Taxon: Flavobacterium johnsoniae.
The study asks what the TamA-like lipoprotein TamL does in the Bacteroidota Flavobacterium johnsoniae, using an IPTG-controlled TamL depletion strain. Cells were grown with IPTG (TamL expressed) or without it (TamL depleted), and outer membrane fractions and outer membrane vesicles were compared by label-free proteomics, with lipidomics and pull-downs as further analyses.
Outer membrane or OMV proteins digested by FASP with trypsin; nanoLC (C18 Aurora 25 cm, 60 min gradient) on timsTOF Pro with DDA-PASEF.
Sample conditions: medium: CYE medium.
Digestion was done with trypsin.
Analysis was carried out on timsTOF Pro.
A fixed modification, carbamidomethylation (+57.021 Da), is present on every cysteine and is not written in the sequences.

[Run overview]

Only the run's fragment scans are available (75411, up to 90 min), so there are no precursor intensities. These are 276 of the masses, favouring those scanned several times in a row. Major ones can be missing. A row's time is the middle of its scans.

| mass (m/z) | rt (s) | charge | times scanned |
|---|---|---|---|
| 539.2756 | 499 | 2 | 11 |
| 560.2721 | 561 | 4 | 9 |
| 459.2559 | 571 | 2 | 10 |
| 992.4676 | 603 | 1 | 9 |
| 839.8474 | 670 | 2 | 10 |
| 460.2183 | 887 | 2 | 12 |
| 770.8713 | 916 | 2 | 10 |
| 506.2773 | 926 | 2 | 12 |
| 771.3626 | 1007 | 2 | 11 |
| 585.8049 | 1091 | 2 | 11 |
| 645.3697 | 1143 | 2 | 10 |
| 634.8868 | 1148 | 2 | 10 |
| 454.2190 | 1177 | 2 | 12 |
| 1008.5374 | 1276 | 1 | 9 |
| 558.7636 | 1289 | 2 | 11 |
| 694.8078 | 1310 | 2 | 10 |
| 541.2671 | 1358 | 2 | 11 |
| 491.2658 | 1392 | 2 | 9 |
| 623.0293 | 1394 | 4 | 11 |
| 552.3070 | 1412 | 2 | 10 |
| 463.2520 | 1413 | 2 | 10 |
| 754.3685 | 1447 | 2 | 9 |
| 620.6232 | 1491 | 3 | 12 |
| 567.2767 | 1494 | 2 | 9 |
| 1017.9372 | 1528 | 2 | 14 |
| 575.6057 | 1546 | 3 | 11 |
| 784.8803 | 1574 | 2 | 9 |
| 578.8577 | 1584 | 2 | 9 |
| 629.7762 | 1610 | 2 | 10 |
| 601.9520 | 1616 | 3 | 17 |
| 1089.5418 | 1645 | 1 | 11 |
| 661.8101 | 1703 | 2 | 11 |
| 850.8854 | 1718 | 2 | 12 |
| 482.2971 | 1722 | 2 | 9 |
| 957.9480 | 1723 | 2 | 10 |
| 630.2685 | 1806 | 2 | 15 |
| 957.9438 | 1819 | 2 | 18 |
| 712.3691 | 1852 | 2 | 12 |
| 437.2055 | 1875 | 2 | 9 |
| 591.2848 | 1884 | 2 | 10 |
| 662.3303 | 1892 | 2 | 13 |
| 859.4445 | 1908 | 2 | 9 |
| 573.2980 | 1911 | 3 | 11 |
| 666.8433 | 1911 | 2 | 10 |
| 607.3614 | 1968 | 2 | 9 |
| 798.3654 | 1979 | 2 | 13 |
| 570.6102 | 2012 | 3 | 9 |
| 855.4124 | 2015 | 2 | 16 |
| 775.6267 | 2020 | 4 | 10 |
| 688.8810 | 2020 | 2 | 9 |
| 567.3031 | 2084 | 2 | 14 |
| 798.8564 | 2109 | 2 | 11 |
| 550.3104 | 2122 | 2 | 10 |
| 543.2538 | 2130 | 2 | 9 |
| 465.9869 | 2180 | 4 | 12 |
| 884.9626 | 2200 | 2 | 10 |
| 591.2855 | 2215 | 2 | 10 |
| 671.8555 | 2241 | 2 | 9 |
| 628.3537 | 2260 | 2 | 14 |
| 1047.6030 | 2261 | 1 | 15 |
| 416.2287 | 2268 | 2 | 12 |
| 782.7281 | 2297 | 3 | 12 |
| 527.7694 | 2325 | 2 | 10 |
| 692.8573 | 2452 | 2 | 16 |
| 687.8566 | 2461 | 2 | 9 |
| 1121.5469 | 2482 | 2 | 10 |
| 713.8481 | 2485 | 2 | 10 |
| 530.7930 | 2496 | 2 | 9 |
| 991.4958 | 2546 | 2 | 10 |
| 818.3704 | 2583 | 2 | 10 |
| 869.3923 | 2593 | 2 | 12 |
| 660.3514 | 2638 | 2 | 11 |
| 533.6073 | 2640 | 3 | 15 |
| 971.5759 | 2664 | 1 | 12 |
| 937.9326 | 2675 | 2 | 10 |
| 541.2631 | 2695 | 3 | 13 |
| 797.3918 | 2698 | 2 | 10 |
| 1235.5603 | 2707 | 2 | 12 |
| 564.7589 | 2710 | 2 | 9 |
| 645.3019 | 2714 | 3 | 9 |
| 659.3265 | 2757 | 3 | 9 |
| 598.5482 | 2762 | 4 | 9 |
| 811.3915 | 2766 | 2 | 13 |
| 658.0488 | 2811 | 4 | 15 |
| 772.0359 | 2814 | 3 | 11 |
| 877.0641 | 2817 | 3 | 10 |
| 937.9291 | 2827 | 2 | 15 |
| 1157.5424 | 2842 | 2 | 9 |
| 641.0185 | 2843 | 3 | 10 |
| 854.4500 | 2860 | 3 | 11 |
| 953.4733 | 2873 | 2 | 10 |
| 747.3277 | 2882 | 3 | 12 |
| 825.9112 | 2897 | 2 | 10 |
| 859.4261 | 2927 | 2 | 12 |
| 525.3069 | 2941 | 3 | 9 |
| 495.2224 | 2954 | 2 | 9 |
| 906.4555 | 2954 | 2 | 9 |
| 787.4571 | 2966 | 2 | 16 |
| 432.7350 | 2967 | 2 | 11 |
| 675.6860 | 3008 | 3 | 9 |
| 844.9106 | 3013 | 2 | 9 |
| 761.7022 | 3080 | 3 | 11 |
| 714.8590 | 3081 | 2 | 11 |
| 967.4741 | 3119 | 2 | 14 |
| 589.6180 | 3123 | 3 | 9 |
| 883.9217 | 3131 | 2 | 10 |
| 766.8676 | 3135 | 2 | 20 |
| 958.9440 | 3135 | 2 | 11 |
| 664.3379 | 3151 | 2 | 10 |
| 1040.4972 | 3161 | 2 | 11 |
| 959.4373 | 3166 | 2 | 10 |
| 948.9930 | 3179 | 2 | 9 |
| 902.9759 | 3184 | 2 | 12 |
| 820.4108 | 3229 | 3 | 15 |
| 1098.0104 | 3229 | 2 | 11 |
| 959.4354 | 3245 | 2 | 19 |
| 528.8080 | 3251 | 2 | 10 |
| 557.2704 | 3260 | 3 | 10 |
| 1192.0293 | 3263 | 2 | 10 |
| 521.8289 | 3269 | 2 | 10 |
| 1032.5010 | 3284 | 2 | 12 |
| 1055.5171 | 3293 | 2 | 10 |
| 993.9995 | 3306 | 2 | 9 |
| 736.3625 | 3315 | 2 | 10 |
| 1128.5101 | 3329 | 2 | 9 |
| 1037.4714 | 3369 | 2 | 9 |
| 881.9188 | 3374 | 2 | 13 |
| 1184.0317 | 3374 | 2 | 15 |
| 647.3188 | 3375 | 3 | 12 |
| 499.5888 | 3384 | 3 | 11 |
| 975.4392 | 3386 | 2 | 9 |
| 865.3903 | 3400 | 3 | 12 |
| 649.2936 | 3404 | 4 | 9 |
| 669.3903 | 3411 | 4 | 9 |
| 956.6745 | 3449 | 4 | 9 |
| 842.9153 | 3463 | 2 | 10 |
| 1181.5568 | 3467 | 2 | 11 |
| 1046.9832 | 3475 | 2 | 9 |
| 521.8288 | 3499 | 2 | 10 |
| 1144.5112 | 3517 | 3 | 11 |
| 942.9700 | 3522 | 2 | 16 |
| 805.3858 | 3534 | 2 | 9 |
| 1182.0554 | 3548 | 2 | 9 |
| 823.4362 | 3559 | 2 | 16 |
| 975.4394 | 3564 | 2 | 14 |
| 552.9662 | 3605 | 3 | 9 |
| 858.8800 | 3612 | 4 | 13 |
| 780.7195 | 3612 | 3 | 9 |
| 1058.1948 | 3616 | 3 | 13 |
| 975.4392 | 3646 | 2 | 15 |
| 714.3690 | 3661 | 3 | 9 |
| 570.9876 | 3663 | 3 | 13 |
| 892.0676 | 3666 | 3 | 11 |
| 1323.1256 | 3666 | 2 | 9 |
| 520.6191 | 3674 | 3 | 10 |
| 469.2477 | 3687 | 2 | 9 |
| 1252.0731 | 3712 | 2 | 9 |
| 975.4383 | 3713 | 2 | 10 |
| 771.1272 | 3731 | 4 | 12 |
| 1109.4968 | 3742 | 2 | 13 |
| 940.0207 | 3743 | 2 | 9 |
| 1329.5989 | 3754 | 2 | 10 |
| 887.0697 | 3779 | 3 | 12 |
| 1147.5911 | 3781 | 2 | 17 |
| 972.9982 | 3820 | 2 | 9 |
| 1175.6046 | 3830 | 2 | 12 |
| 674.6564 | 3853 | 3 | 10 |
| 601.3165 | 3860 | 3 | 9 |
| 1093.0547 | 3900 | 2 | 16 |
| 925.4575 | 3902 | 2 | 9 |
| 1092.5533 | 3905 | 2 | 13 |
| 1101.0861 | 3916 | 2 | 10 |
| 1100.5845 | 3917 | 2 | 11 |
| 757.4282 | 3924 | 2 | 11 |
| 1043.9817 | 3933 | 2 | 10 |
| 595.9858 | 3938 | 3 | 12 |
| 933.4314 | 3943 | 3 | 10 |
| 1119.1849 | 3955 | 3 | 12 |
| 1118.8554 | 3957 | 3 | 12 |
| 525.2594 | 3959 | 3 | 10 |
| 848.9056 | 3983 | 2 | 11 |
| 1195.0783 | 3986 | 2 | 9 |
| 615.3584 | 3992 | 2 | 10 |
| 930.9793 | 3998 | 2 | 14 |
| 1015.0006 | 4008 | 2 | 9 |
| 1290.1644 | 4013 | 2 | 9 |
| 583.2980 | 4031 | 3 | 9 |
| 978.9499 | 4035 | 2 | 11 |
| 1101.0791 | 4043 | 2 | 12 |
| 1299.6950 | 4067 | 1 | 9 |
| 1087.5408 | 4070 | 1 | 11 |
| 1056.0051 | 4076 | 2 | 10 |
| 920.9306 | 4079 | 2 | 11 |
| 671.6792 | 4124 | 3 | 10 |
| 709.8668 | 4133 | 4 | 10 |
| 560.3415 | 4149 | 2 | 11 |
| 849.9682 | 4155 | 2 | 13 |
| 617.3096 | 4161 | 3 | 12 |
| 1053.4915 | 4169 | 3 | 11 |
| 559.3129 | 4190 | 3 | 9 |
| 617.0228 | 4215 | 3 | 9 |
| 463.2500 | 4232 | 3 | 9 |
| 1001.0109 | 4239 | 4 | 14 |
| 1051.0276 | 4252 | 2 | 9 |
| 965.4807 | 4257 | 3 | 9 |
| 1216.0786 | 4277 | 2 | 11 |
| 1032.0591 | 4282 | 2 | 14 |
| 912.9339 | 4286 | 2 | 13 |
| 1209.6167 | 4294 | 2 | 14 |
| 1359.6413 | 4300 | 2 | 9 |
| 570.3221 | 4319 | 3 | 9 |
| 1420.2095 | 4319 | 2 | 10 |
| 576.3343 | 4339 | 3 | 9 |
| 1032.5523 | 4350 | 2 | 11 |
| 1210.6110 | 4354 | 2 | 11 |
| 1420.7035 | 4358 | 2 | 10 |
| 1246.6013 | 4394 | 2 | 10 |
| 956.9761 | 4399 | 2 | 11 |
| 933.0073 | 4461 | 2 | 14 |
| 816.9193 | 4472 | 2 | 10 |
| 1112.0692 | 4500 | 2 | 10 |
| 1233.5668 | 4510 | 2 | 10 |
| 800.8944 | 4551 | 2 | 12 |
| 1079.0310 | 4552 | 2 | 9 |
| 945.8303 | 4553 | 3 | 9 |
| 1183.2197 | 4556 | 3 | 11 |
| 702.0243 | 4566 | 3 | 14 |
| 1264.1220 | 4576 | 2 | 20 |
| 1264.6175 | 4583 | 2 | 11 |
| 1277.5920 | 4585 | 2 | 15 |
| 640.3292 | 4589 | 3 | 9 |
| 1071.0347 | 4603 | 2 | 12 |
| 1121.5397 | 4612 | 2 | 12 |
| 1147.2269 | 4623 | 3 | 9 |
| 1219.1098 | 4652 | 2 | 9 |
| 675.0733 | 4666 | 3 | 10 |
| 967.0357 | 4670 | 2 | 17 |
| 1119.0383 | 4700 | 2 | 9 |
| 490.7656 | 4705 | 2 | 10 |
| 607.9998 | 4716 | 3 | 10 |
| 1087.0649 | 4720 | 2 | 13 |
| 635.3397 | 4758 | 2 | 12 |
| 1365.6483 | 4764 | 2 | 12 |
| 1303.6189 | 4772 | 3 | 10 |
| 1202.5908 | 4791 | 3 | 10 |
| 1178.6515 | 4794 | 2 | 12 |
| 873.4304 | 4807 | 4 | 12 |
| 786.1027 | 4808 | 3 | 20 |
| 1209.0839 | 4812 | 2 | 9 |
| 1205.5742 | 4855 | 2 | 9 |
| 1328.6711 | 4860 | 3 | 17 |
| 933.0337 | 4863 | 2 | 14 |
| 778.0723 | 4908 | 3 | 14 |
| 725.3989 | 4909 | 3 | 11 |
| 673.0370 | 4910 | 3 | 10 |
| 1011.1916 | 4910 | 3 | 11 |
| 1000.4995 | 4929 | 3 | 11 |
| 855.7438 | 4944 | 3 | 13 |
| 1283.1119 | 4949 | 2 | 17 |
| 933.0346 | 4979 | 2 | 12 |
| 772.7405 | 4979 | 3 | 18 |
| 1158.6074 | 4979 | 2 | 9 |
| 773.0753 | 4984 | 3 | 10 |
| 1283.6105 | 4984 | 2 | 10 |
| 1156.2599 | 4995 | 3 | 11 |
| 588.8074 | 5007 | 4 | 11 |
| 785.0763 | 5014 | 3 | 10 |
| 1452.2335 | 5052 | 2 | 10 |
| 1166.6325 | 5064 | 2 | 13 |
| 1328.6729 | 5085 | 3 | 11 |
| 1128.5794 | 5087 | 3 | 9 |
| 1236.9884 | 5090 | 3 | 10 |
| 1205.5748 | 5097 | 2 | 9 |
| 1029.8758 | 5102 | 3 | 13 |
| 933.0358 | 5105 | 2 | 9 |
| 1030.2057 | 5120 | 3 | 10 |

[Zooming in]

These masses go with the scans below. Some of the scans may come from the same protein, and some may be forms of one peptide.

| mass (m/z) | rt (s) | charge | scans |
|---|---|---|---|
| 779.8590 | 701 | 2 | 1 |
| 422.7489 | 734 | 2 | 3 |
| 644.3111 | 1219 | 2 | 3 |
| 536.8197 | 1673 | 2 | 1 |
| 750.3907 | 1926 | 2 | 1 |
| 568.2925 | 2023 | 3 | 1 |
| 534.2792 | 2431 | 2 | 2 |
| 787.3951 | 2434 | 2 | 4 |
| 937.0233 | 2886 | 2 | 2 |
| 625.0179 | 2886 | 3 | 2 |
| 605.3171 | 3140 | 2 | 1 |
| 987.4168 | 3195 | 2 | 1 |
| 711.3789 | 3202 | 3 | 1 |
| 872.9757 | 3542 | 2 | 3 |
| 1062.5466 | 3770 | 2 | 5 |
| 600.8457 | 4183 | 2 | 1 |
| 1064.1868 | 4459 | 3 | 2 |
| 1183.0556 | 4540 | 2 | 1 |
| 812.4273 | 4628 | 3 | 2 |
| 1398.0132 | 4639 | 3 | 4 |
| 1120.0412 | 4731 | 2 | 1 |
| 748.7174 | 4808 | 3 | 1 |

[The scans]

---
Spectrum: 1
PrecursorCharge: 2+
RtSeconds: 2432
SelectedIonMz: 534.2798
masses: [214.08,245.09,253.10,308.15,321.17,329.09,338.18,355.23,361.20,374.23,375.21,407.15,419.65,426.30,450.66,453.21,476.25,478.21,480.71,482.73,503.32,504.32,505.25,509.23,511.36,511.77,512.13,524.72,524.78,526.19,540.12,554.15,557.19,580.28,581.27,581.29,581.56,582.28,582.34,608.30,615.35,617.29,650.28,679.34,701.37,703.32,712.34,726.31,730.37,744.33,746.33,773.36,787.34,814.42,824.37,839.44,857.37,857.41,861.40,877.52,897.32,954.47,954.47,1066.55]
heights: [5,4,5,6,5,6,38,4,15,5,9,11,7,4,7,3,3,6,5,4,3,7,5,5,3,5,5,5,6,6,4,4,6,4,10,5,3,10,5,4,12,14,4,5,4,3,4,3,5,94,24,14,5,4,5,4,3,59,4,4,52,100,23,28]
Interpretation: LPIYQDYR [confident, 99%]
Fragment annotation: 338.18 y2; 407.15 internal-YQD; 453.21 y3; 581.27 y4; 615.35 b5; 617.29 internal-PIYQD; 726.31 y5-H2O; 730.37 b6; 744.33 y5; 857.41 y6; 954.47 y7

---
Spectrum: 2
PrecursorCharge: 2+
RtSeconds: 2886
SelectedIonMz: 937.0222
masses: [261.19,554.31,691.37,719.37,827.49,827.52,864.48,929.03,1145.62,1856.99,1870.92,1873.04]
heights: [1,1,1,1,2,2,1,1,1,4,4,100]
Interpretation: KTLVTNAVTQVSGENLAK [tentative, 60%]
Fragment annotation: 827.49 b8; 864.48 y17-NH3^2; 1145.62 y11; 1873.04 precursor

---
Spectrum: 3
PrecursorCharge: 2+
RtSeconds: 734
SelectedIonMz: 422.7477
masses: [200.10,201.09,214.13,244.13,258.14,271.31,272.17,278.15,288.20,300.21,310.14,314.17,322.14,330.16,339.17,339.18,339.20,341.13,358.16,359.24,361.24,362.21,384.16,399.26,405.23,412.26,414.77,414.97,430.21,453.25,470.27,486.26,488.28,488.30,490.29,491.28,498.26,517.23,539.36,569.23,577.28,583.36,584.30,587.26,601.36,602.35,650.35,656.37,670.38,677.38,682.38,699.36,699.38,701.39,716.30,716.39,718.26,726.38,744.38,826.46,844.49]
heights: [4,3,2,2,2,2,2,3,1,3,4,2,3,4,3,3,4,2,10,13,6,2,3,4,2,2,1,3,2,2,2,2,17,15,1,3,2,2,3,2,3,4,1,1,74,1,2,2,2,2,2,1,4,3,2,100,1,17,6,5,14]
Interpretation: KDLEAIR [confident, 99%]
Fragment annotation: 201.09 internal-EA; 244.13 b2; 314.17 internal-LEA; 339.20 b3-H2O; 358.16 internal-DLE; 359.24 y3; 470.27 y4-H2O; 486.26 b4; 488.28 y4; 583.36 y5-H2O; 601.36 y5; 670.38 b6; 699.36 y6-NH3; 716.39 y6; 844.49 precursor

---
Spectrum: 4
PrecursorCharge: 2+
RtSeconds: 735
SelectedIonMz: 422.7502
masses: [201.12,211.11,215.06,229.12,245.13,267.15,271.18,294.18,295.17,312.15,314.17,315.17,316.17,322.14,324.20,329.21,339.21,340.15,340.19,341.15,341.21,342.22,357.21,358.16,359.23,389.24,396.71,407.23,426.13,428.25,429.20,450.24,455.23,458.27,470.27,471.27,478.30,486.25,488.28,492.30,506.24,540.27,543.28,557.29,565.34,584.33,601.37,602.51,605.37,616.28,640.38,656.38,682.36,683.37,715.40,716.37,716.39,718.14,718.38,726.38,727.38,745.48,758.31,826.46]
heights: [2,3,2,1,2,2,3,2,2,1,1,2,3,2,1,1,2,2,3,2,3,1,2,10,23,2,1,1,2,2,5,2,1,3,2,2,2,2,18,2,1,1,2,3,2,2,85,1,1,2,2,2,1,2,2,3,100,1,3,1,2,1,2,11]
The same precursor as scan 3 and at about the same time. Shared peaks include scan 3's b4, y4, y5 and y6.
Interpretation: KDLEAIR [confident, 99%]
Fragment annotation: 201.12 internal-DL-CO; 229.12 internal-DL; 271.18 y2-NH3; 314.17 internal-LEA; 329.21 a3; 340.19 b3-NH3; 342.22 y3-NH3; 357.21 b3; 358.16 internal-DLE; 429.20 internal-DLEA; 470.27 y4-H2O; 486.25 b4; 488.28 y4; 540.27 b5-NH3; 557.29 b5; 601.37 y5; 716.39 y6

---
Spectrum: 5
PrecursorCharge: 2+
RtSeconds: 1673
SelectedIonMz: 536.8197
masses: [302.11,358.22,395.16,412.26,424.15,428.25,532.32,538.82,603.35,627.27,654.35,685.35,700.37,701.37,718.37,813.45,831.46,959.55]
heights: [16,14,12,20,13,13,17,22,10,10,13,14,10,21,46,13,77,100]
Interpretation: IKIDAASNLK [confident, 99%]
Fragment annotation: 428.25 internal-KIDA; 603.35 y6; 700.37 y7-H2O; 718.37 y7; 813.45 b8; 831.46 y8; 959.55 y9

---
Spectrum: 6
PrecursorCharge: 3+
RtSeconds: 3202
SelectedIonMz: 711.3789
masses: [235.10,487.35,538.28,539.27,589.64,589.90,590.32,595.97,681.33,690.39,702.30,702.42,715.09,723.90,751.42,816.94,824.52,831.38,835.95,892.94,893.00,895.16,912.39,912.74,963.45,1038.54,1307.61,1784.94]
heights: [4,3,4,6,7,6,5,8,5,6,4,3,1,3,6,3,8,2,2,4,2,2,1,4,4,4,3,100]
Interpretation: no peptide assigned

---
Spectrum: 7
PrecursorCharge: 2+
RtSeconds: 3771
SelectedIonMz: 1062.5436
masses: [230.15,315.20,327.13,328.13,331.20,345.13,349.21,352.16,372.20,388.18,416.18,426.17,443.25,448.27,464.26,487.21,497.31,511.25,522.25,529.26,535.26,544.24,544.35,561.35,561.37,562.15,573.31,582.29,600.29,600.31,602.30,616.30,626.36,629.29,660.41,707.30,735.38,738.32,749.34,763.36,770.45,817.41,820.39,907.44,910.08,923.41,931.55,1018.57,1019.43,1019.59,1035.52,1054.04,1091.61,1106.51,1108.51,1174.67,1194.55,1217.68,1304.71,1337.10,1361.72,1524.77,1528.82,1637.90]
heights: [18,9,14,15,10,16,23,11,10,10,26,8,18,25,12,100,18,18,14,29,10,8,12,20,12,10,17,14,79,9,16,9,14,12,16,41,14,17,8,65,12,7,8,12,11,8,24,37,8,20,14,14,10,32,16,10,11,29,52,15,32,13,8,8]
Interpretation: DAASAAIYGSQASN[Deamidated]GVVLVTTK [fairly confident, 90%]
Fragment annotation: 230.15 y2-H2O; 327.13 b4-H2O; 331.20 y3-H2O; 345.13 b4; 349.21 y3; 416.18 b5; 448.27 y4; 487.21 b6; 561.35 y5; 582.29 b7-H2O; 600.29 b7; 763.36 b8; 820.39 b9; 931.55 y9; 1018.57 y10; 1054.04 precursor-NH3^2; 1106.51 b12; 1217.68 y12; 1304.71 y13; 1361.72 y14; 1524.77 y15; 1637.90 y16

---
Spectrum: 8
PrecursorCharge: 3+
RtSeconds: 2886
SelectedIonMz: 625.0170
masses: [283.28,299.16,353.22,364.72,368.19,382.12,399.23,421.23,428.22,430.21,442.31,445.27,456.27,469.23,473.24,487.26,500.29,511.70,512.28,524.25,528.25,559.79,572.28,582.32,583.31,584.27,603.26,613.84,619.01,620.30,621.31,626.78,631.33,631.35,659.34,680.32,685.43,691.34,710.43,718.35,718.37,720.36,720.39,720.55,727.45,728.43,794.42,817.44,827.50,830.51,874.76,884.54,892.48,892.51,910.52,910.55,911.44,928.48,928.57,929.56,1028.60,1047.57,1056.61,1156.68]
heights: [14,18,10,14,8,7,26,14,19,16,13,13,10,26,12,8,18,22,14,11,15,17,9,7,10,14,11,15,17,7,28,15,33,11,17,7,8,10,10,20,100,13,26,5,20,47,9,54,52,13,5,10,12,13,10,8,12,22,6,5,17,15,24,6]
Interpretation: KTLVTNAVTQVSGENLAK [fairly confident, 90%]
Fragment annotation: 364.72 b7^2; 428.22 internal-ENLA; 442.31 b4; 445.27 y4; 456.27 b9-NH3^2; 582.32 y17^3; 619.01 precursor-H2O^3; 631.35 y6; 718.37 y7; 728.43 b7; 817.44 y8; 827.50 b8; 910.52 b9-H2O; 928.48 y9-NH3; 1056.61 b10

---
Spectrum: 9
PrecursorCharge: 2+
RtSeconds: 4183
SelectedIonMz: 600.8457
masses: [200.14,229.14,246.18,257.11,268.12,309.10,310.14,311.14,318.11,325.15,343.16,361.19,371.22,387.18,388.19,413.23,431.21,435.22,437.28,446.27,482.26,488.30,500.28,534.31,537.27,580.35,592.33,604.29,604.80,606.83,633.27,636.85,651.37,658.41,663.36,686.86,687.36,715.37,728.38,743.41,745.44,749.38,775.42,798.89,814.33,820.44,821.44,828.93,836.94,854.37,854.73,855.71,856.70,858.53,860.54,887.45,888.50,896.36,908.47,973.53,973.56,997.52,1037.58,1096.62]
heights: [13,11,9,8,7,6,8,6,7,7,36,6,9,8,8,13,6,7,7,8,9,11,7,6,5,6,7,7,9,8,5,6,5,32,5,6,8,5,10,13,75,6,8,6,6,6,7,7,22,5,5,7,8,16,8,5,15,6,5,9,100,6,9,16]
Interpretation: NIDISGIEIVK [confident, 99%]
Fragment annotation: 200.14 a2; 246.18 y2; 325.15 b3-H2O; 343.16 b3; 371.22 internal-ISGI; 488.30 y4; 592.33 precursor-NH3^2; 658.41 y6; 745.44 y7; 858.53 y8; 973.56 y9

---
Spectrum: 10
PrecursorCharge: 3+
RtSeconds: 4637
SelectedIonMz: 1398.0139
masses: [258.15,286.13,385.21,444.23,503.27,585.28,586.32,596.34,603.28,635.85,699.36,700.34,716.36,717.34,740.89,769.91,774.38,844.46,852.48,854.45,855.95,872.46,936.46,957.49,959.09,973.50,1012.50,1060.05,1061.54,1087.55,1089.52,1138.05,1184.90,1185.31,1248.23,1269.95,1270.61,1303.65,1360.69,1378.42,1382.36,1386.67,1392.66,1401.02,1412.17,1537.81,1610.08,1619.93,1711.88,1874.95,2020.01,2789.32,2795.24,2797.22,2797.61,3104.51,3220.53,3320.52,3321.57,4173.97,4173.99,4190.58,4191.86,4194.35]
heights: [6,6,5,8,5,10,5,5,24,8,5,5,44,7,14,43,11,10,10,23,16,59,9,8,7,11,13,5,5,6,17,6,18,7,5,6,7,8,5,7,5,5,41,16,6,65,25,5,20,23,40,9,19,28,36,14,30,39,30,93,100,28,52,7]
Interpretation: not identified

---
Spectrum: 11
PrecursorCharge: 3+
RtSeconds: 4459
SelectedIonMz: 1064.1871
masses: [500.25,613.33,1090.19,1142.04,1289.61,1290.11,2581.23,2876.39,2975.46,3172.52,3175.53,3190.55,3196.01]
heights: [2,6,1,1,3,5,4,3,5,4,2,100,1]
Interpretation: NTVGQIPAEGGIIHGLPNELYDNSSEFYR [tentative, 60%]
Fragment annotation: 500.25 b5; 613.33 b6; 1289.61 y23^2; 1290.11 y23^2 isotope; 2876.39 y26; 2975.46 y27; 3190.55 precursor

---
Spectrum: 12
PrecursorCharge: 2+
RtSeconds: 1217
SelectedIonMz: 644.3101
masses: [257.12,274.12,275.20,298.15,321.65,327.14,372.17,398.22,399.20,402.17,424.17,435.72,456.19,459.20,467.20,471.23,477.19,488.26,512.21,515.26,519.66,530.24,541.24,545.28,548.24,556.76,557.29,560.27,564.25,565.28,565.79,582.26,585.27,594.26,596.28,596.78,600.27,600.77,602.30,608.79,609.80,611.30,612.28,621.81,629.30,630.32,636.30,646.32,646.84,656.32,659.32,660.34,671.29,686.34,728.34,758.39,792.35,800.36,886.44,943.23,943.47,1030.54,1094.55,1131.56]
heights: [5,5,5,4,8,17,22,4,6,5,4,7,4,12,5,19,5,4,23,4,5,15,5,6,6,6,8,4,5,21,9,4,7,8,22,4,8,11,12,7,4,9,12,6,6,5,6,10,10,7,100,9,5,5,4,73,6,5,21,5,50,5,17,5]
Interpretation: ASWGQVGNQNAR [confident, 99%]
Fragment annotation: 321.65 y6-NH3^2; 327.14 b3-H2O; 399.20 internal-QVGN; 402.17 b4; 471.23 y4-NH3; 488.26 y4; 530.24 b5; 556.76 y10-NH3^2; 565.28 y10^2; 585.27 y5-NH3; 600.27 y11-NH3^2; 600.77 y11-NH3^2 isotope; 602.30 y5; 608.79 y11^2; 611.30 b6-H2O; 612.28 b6-NH3; 629.30 b6; 659.32 y6; 686.34 b7; 758.39 y7; 800.36 b8; 886.44 y8; 943.47 y9

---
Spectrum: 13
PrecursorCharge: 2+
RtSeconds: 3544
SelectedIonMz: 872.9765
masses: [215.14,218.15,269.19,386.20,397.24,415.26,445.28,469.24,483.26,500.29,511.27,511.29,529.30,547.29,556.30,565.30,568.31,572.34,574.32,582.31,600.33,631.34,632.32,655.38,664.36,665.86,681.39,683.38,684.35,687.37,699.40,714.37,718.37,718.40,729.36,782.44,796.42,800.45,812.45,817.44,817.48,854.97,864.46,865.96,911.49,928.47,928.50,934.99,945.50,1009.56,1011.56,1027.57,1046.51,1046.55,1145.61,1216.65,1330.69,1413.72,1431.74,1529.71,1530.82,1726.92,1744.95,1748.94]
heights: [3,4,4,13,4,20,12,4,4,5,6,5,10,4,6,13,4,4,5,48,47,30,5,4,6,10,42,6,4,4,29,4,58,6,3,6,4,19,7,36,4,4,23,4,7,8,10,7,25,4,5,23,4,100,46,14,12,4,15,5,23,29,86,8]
Compared with scan 8, this peptide measures about 128.09 Da lighter. Recurring here: that scan's y4, y6, y7 and y8. Shifted by that mass: scan 8's b7 to 600.33 (b6 here), b8 to 699.40 (b7 here), b10 to 928.50 (b9 here).
Interpretation: TLVTNAVTQVSGENLAK [confident, 99%]
Fragment annotation: 215.14 b2; 218.15 y2; 386.20 internal-VTNA; 397.24 b4-H2O; 415.26 b4; 445.28 y4; 511.29 b5-H2O; 529.30 b5; 556.30 y5-H2O; 572.34 a6; 574.32 y5; 582.31 b6-H2O; 600.33 b6; 631.34 y6; 665.86 y13^2; 681.39 b7-H2O; 699.40 b7; 718.37 y7; 782.44 b8-H2O; 800.45 b8; 817.44 y8; 864.46 precursor-NH3^2; 911.49 b9-NH3; 928.47 y9-NH3; 928.50 b9; 945.50 y9; 1009.56 b10-H2O; 1027.57 b10; 1046.55 y10; 1145.61 y11; 1216.65 y12; 1330.69 y13; 1413.72 y14-H2O; 1431.74 y14; 1530.82 y15; 1744.95 precursor

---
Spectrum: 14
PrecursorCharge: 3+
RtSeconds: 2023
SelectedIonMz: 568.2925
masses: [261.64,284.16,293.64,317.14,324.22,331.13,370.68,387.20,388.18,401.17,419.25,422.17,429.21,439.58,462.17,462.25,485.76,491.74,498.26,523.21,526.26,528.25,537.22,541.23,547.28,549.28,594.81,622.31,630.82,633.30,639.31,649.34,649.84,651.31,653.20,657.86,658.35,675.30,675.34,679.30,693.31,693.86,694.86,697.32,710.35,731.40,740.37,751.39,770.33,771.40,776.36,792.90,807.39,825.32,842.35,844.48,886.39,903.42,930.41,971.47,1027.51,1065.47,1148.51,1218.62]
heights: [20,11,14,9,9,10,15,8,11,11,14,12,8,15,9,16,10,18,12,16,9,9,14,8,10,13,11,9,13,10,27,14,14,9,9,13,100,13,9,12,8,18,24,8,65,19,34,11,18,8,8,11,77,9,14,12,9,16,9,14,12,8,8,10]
Interpretation: TTNAPTSDALALEN[Deamidated]RK [leaning, 70%]
Fragment annotation: 317.14 b3; 388.18 b4; 401.17 internal-PTSD; 547.28 y4; 649.34 y12-H2O^2; 649.84 y12-NH3^2; 658.35 y12^2; 693.86 y13^2; 731.40 y6; 770.33 b8-H2O; 792.90 y15-NH3^2; 842.35 b9-NH3; 844.48 y7; 1218.62 y11

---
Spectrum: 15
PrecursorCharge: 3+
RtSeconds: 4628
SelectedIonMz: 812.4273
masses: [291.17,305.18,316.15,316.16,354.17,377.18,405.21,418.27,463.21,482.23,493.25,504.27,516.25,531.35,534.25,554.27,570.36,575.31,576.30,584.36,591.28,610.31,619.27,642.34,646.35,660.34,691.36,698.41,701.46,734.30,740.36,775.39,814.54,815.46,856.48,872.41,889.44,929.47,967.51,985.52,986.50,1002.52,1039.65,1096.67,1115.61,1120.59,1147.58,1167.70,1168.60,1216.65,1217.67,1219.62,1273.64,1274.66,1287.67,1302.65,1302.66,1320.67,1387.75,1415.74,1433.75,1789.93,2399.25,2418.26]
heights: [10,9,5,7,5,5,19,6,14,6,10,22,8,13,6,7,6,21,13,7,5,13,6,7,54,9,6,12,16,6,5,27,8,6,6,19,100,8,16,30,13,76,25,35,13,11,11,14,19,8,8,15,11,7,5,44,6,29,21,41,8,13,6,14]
Interpretation: KVDLLDATEYATILNEAAVNSGK [confident, 99%]
Fragment annotation: 291.17 y3; 405.21 y4; 493.25 b9^2; 504.27 y5; 575.31 y6; 610.31 b11^2; 646.35 y7; 775.39 y8; 856.48 b8; 872.41 y9-NH3; 889.44 y9; 967.51 b9-H2O; 985.52 b9; 1002.52 y10; 1115.61 y11; 1216.65 y12; 1219.62 b11; 1287.67 y13; 1302.66 b12-H2O; 1320.67 b12; 1415.74 b13-H2O; 1433.75 b13; 1789.93 b16

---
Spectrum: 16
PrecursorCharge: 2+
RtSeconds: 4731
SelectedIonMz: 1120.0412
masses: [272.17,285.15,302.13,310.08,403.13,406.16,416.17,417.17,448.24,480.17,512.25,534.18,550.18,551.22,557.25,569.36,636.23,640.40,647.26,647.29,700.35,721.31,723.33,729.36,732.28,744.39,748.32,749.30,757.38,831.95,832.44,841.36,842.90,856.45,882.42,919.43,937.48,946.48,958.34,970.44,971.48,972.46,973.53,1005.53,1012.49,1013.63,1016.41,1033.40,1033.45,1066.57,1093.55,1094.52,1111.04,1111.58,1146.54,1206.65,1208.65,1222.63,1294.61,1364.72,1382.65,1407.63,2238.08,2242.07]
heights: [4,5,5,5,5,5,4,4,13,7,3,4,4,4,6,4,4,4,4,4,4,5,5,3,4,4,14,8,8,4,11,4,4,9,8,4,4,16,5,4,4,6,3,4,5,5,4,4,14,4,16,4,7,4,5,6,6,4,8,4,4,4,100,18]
Interpretation: DDNYAGIQGVLFNPSSIVDSK [fairly confident, 90%]
Fragment annotation: 448.24 y4; 636.23 b6; 721.31 a7; 732.28 b7-NH3; 749.30 b7; 832.44 y8; 946.48 y9; 1033.45 b10; 1093.55 y10; 1111.04 precursor-H2O^2; 1146.54 b11; 1206.65 y11; 1407.63 b13

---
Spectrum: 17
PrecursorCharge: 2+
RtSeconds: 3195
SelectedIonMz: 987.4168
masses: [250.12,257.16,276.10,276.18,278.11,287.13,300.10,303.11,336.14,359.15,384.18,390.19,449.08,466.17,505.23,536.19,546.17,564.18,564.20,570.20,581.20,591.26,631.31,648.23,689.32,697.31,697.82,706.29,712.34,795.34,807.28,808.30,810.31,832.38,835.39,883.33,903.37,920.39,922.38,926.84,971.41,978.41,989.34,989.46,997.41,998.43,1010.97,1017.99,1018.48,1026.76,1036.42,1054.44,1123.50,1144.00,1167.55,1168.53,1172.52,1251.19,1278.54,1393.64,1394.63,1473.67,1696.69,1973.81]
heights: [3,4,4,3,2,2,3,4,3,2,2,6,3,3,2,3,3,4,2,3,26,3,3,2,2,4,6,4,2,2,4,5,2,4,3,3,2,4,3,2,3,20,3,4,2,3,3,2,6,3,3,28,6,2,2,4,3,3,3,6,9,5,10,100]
Interpretation: YNGMDPEIGFGSSNDDQK [fairly confident, 90%]
Fragment annotation: 250.12 a2; 278.11 b2; 303.11 internal-NGM; 390.19 y3; 466.17 b4; 505.23 y4; 564.18 b5-NH3; 581.20 b5; 697.31 y13^2; 697.82 y13^2 isotope; 706.29 y6; 807.28 b7; 903.37 b8-NH3; 920.39 b8; 978.41 precursor-H2O^2; 997.41 y9; 1036.42 y10-H2O; 1054.44 y10; 1278.54 y12-H2O; 1393.64 y13; 1394.63 y13 isotope; 1696.69 y16; 1973.81 precursor

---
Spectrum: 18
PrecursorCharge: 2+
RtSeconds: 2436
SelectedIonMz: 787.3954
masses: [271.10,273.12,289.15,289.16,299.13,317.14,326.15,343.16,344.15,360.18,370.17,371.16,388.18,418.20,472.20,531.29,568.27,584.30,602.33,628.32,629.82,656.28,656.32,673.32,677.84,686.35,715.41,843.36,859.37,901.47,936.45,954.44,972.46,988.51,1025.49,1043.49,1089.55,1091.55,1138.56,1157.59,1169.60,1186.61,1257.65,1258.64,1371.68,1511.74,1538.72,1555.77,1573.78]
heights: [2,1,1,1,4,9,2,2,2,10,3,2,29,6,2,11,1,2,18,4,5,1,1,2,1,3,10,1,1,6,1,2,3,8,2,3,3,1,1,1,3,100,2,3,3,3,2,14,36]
Interpretation: TTNAPTSDALALENR [confident, 99%]
Fragment annotation: 289.15 a3; 289.16 y2; 299.13 b3-H2O; 317.14 b3; 370.17 b4-H2O; 371.16 b4-NH3; 388.18 b4; 418.20 y3; 472.20 internal-PTSDA; 531.29 y4; 568.27 b6-H2O; 584.30 y5-H2O; 602.33 y5; 656.28 b7-NH3; 673.32 b7; 677.84 y13-NH3^2; 686.35 y13^2; 715.41 y6; 859.37 b9; 901.47 y8; 954.44 b10-H2O; 972.46 b10; 988.51 y9; 1025.49 b11-H2O; 1043.49 b11; 1089.55 y10; 1138.56 b12-H2O; 1186.61 y11; 1257.65 y12; 1371.68 y13; 1573.78 precursor

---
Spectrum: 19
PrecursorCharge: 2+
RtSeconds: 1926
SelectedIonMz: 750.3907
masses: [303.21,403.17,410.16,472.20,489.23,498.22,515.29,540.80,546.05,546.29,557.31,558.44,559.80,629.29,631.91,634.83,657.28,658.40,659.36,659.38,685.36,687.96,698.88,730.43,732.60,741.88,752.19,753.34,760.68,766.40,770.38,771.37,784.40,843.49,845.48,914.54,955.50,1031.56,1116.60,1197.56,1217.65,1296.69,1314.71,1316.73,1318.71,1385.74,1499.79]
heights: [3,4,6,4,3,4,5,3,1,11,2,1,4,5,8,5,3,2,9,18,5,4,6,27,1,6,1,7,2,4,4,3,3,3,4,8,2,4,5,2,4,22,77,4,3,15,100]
Interpretation: NAPTSDALALENRK [confident, 99%]
Fragment annotation: 303.21 y2; 472.20 internal-PTSDA; 515.29 y9^2; 546.29 y4; 629.29 a7; 657.28 b7; 659.38 y5; 730.43 y6; 741.88 precursor-NH3^2; 753.34 b8-NH3; 770.38 b8; 843.49 y7; 914.54 y8; 1116.60 y10; 1197.56 b12; 1217.65 y11; 1296.69 y12-H2O; 1314.71 y12; 1385.74 y13; 1499.79 precursor

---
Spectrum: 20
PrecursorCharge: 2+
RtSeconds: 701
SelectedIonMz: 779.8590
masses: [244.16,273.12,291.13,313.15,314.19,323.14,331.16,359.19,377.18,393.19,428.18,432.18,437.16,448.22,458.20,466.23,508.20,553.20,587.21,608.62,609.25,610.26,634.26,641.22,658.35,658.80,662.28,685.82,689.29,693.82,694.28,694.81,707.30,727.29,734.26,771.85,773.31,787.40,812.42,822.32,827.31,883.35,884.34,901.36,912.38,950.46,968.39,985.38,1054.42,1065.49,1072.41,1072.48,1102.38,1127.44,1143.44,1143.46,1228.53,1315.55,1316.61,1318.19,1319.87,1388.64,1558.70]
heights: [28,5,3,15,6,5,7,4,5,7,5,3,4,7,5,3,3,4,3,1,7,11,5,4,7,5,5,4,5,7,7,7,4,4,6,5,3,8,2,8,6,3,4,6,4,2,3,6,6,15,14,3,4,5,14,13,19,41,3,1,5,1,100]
Interpretation: TAASYDYENGKDPK [confident, 99%]
Fragment annotation: 244.16 y2; 313.15 b4-H2O; 331.16 b4; 359.19 y3; 437.16 internal-ASYD; 609.25 b6; 658.35 y6; 693.82 y12^2; 787.40 y7; 883.35 b8-H2O; 901.36 b8; 950.46 y8; 1054.42 b10-H2O; 1065.49 y9; 1072.41 b10; 1228.53 y10; 1315.55 b12; 1558.70 precursor

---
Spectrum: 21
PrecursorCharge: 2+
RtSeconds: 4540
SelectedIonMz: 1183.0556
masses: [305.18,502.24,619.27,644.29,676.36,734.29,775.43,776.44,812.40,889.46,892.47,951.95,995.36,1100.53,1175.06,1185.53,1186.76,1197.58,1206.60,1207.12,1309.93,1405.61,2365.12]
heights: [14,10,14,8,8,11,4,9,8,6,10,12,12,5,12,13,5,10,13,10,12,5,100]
Interpretation: FDN[Deamidated]GLADTNDLVEADVEQLSAK [tentative, 55%]
Fragment annotation: 305.18 y3; 619.27 b6; 734.29 b7; 889.46 y8; 1100.53 y21-H2O^2; 1405.61 b13

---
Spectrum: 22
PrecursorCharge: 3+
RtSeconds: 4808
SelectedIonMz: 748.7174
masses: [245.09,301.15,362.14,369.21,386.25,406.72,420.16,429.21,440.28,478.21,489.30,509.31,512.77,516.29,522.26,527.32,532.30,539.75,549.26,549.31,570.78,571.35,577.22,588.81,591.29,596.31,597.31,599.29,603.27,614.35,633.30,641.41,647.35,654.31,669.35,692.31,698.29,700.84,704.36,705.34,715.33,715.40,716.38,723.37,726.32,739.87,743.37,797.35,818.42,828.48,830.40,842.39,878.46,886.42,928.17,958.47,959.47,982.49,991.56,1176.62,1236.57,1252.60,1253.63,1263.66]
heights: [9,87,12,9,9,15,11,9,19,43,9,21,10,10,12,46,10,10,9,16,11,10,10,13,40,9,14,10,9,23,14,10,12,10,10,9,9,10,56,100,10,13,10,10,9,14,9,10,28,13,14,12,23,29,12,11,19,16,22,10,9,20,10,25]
Interpretation: none found

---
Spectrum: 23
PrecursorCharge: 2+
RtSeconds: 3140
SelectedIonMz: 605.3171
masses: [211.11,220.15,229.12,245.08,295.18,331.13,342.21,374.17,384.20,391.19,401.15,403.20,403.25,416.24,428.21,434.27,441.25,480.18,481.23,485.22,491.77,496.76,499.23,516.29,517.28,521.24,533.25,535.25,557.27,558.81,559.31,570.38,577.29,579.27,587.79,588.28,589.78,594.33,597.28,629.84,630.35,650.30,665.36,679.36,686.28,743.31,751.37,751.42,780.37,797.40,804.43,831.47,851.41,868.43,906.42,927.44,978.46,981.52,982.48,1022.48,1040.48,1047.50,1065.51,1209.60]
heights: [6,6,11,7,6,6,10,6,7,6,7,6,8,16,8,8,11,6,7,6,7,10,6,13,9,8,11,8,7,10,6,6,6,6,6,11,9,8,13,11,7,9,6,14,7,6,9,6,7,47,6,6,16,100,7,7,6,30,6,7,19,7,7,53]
Interpretation: EVIANNQFFK [fairly confident, 90%]
Fragment annotation: 211.11 b2-H2O; 229.12 b2; 342.21 b3; 441.25 y3; 751.37 b7-H2O; 780.37 y6-NH3; 797.40 y6; 851.41 y7-NH3; 868.43 y7; 981.52 y8

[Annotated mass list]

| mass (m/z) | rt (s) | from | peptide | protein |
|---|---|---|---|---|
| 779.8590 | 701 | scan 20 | TAASYDYENGKDPK | Hypothetical lipoprotein (A5FHI9) |
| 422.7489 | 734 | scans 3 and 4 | KDLEAIR | Outer membrane protein TolC (A0A1M5JCZ8) |
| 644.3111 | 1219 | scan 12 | ASWGQVGNQNAR | SusC-like TonB-dependent receptor (A5FLW0) |
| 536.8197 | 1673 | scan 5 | IKIDAASNLK | protein-tyrosine-phosphatase (A0A1M5JK53) |
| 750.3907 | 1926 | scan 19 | NAPTSDALALENRK | Outer membrane protein TolC (A0A1M5JCZ8) |
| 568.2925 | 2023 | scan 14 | TTNAPTSDALALEN[Deamidated]RK (uncertain) | Outer membrane protein TolC (A0A1M5JCZ8), if the peptide is right |
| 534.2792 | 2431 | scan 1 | LPIYQDYR | Hypothetical lipoprotein (A5FHI9) |
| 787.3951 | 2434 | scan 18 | TTNAPTSDALALENR | Outer membrane protein TolC (A0A1M5JCZ8) |
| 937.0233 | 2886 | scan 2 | KTLVTNAVTQVSGENLAK (uncertain) | SusC-like TonB-dependent receptor (A5FLW0), if the peptide is right |
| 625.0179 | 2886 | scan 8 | KTLVTNAVTQVSGENLAK | SusC-like TonB-dependent receptor (A5FLW0) |
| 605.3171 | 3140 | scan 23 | EVIANNQFFK | protein-tyrosine-phosphatase (A0A1M5JK53) |
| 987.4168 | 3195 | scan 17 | YNGMDPEIGFGSSNDDQK | SusC-like TonB-dependent receptor (A5FLW0) |
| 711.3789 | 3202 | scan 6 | unknown | - |
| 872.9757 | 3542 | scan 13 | TLVTNAVTQVSGENLAK | SusC-like TonB-dependent receptor (A5FLW0) |
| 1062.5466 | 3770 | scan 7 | DAASAAIYGSQASN[Deamidated]GVVLVTTK | SusC-like TonB-dependent receptor (A5FLW0) |
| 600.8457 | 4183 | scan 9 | NIDISGIEIVK | Sugar or nucleoside kinase, ribokinase family (A0A1M5HDD8) |
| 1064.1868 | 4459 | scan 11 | NTVGQIPAEGGIIHGLPNELYDNSSEFYR (uncertain) | SusC-like TonB-dependent receptor (A5FLW0), if the peptide is right |
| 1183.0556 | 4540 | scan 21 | FDN[Deamidated]GLADTNDLVEADVEQLSAK (uncertain) | Outer membrane protein TolC (A0A1M5JCZ8), if the peptide is right |
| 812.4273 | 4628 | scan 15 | KVDLLDATEYATILNEAAVNSGK | SusC-like TonB-dependent receptor (A5FLW0) |
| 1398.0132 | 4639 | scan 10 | unknown | - |
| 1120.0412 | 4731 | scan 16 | DDNYAGIQGVLFNPSSIVDSK | Hypothetical lipoprotein (A5FHI9) |
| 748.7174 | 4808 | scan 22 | unknown | - |

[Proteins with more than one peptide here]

- Scans 1, 16 and 20: 3 peptides of Hypothetical lipoprotein (Fjoh_2310, A5FHI9). These scans cover residues 27-47, 227-240 and 436-443 of its 443 residues.
- Scans 3, 4, 18 and 19: 3 peptides of Outer membrane protein TolC (SAMN05444388_102476, A0A1M5JCZ8). These scans cover residues 242-263 of its 439 residues. Scans 14 and 21 may belong here too.
- Scans 5 and 23: 2 peptides of protein-tyrosine-phosphatase (SAMN05444388_102574, A0A1M5JK53). These scans cover residues 225-244 of its 245 residues.
- Scans 7, 8, 12, 13, 15 and 17: 6 peptides of SusC-like TonB-dependent receptor (Fjoh_0782, A5FLW0). These scans cover residues 126-143, 216-237, 261-283, 644-655 and 1002-1019 of its 1043 residues. Scans 2 and 11 may belong here too.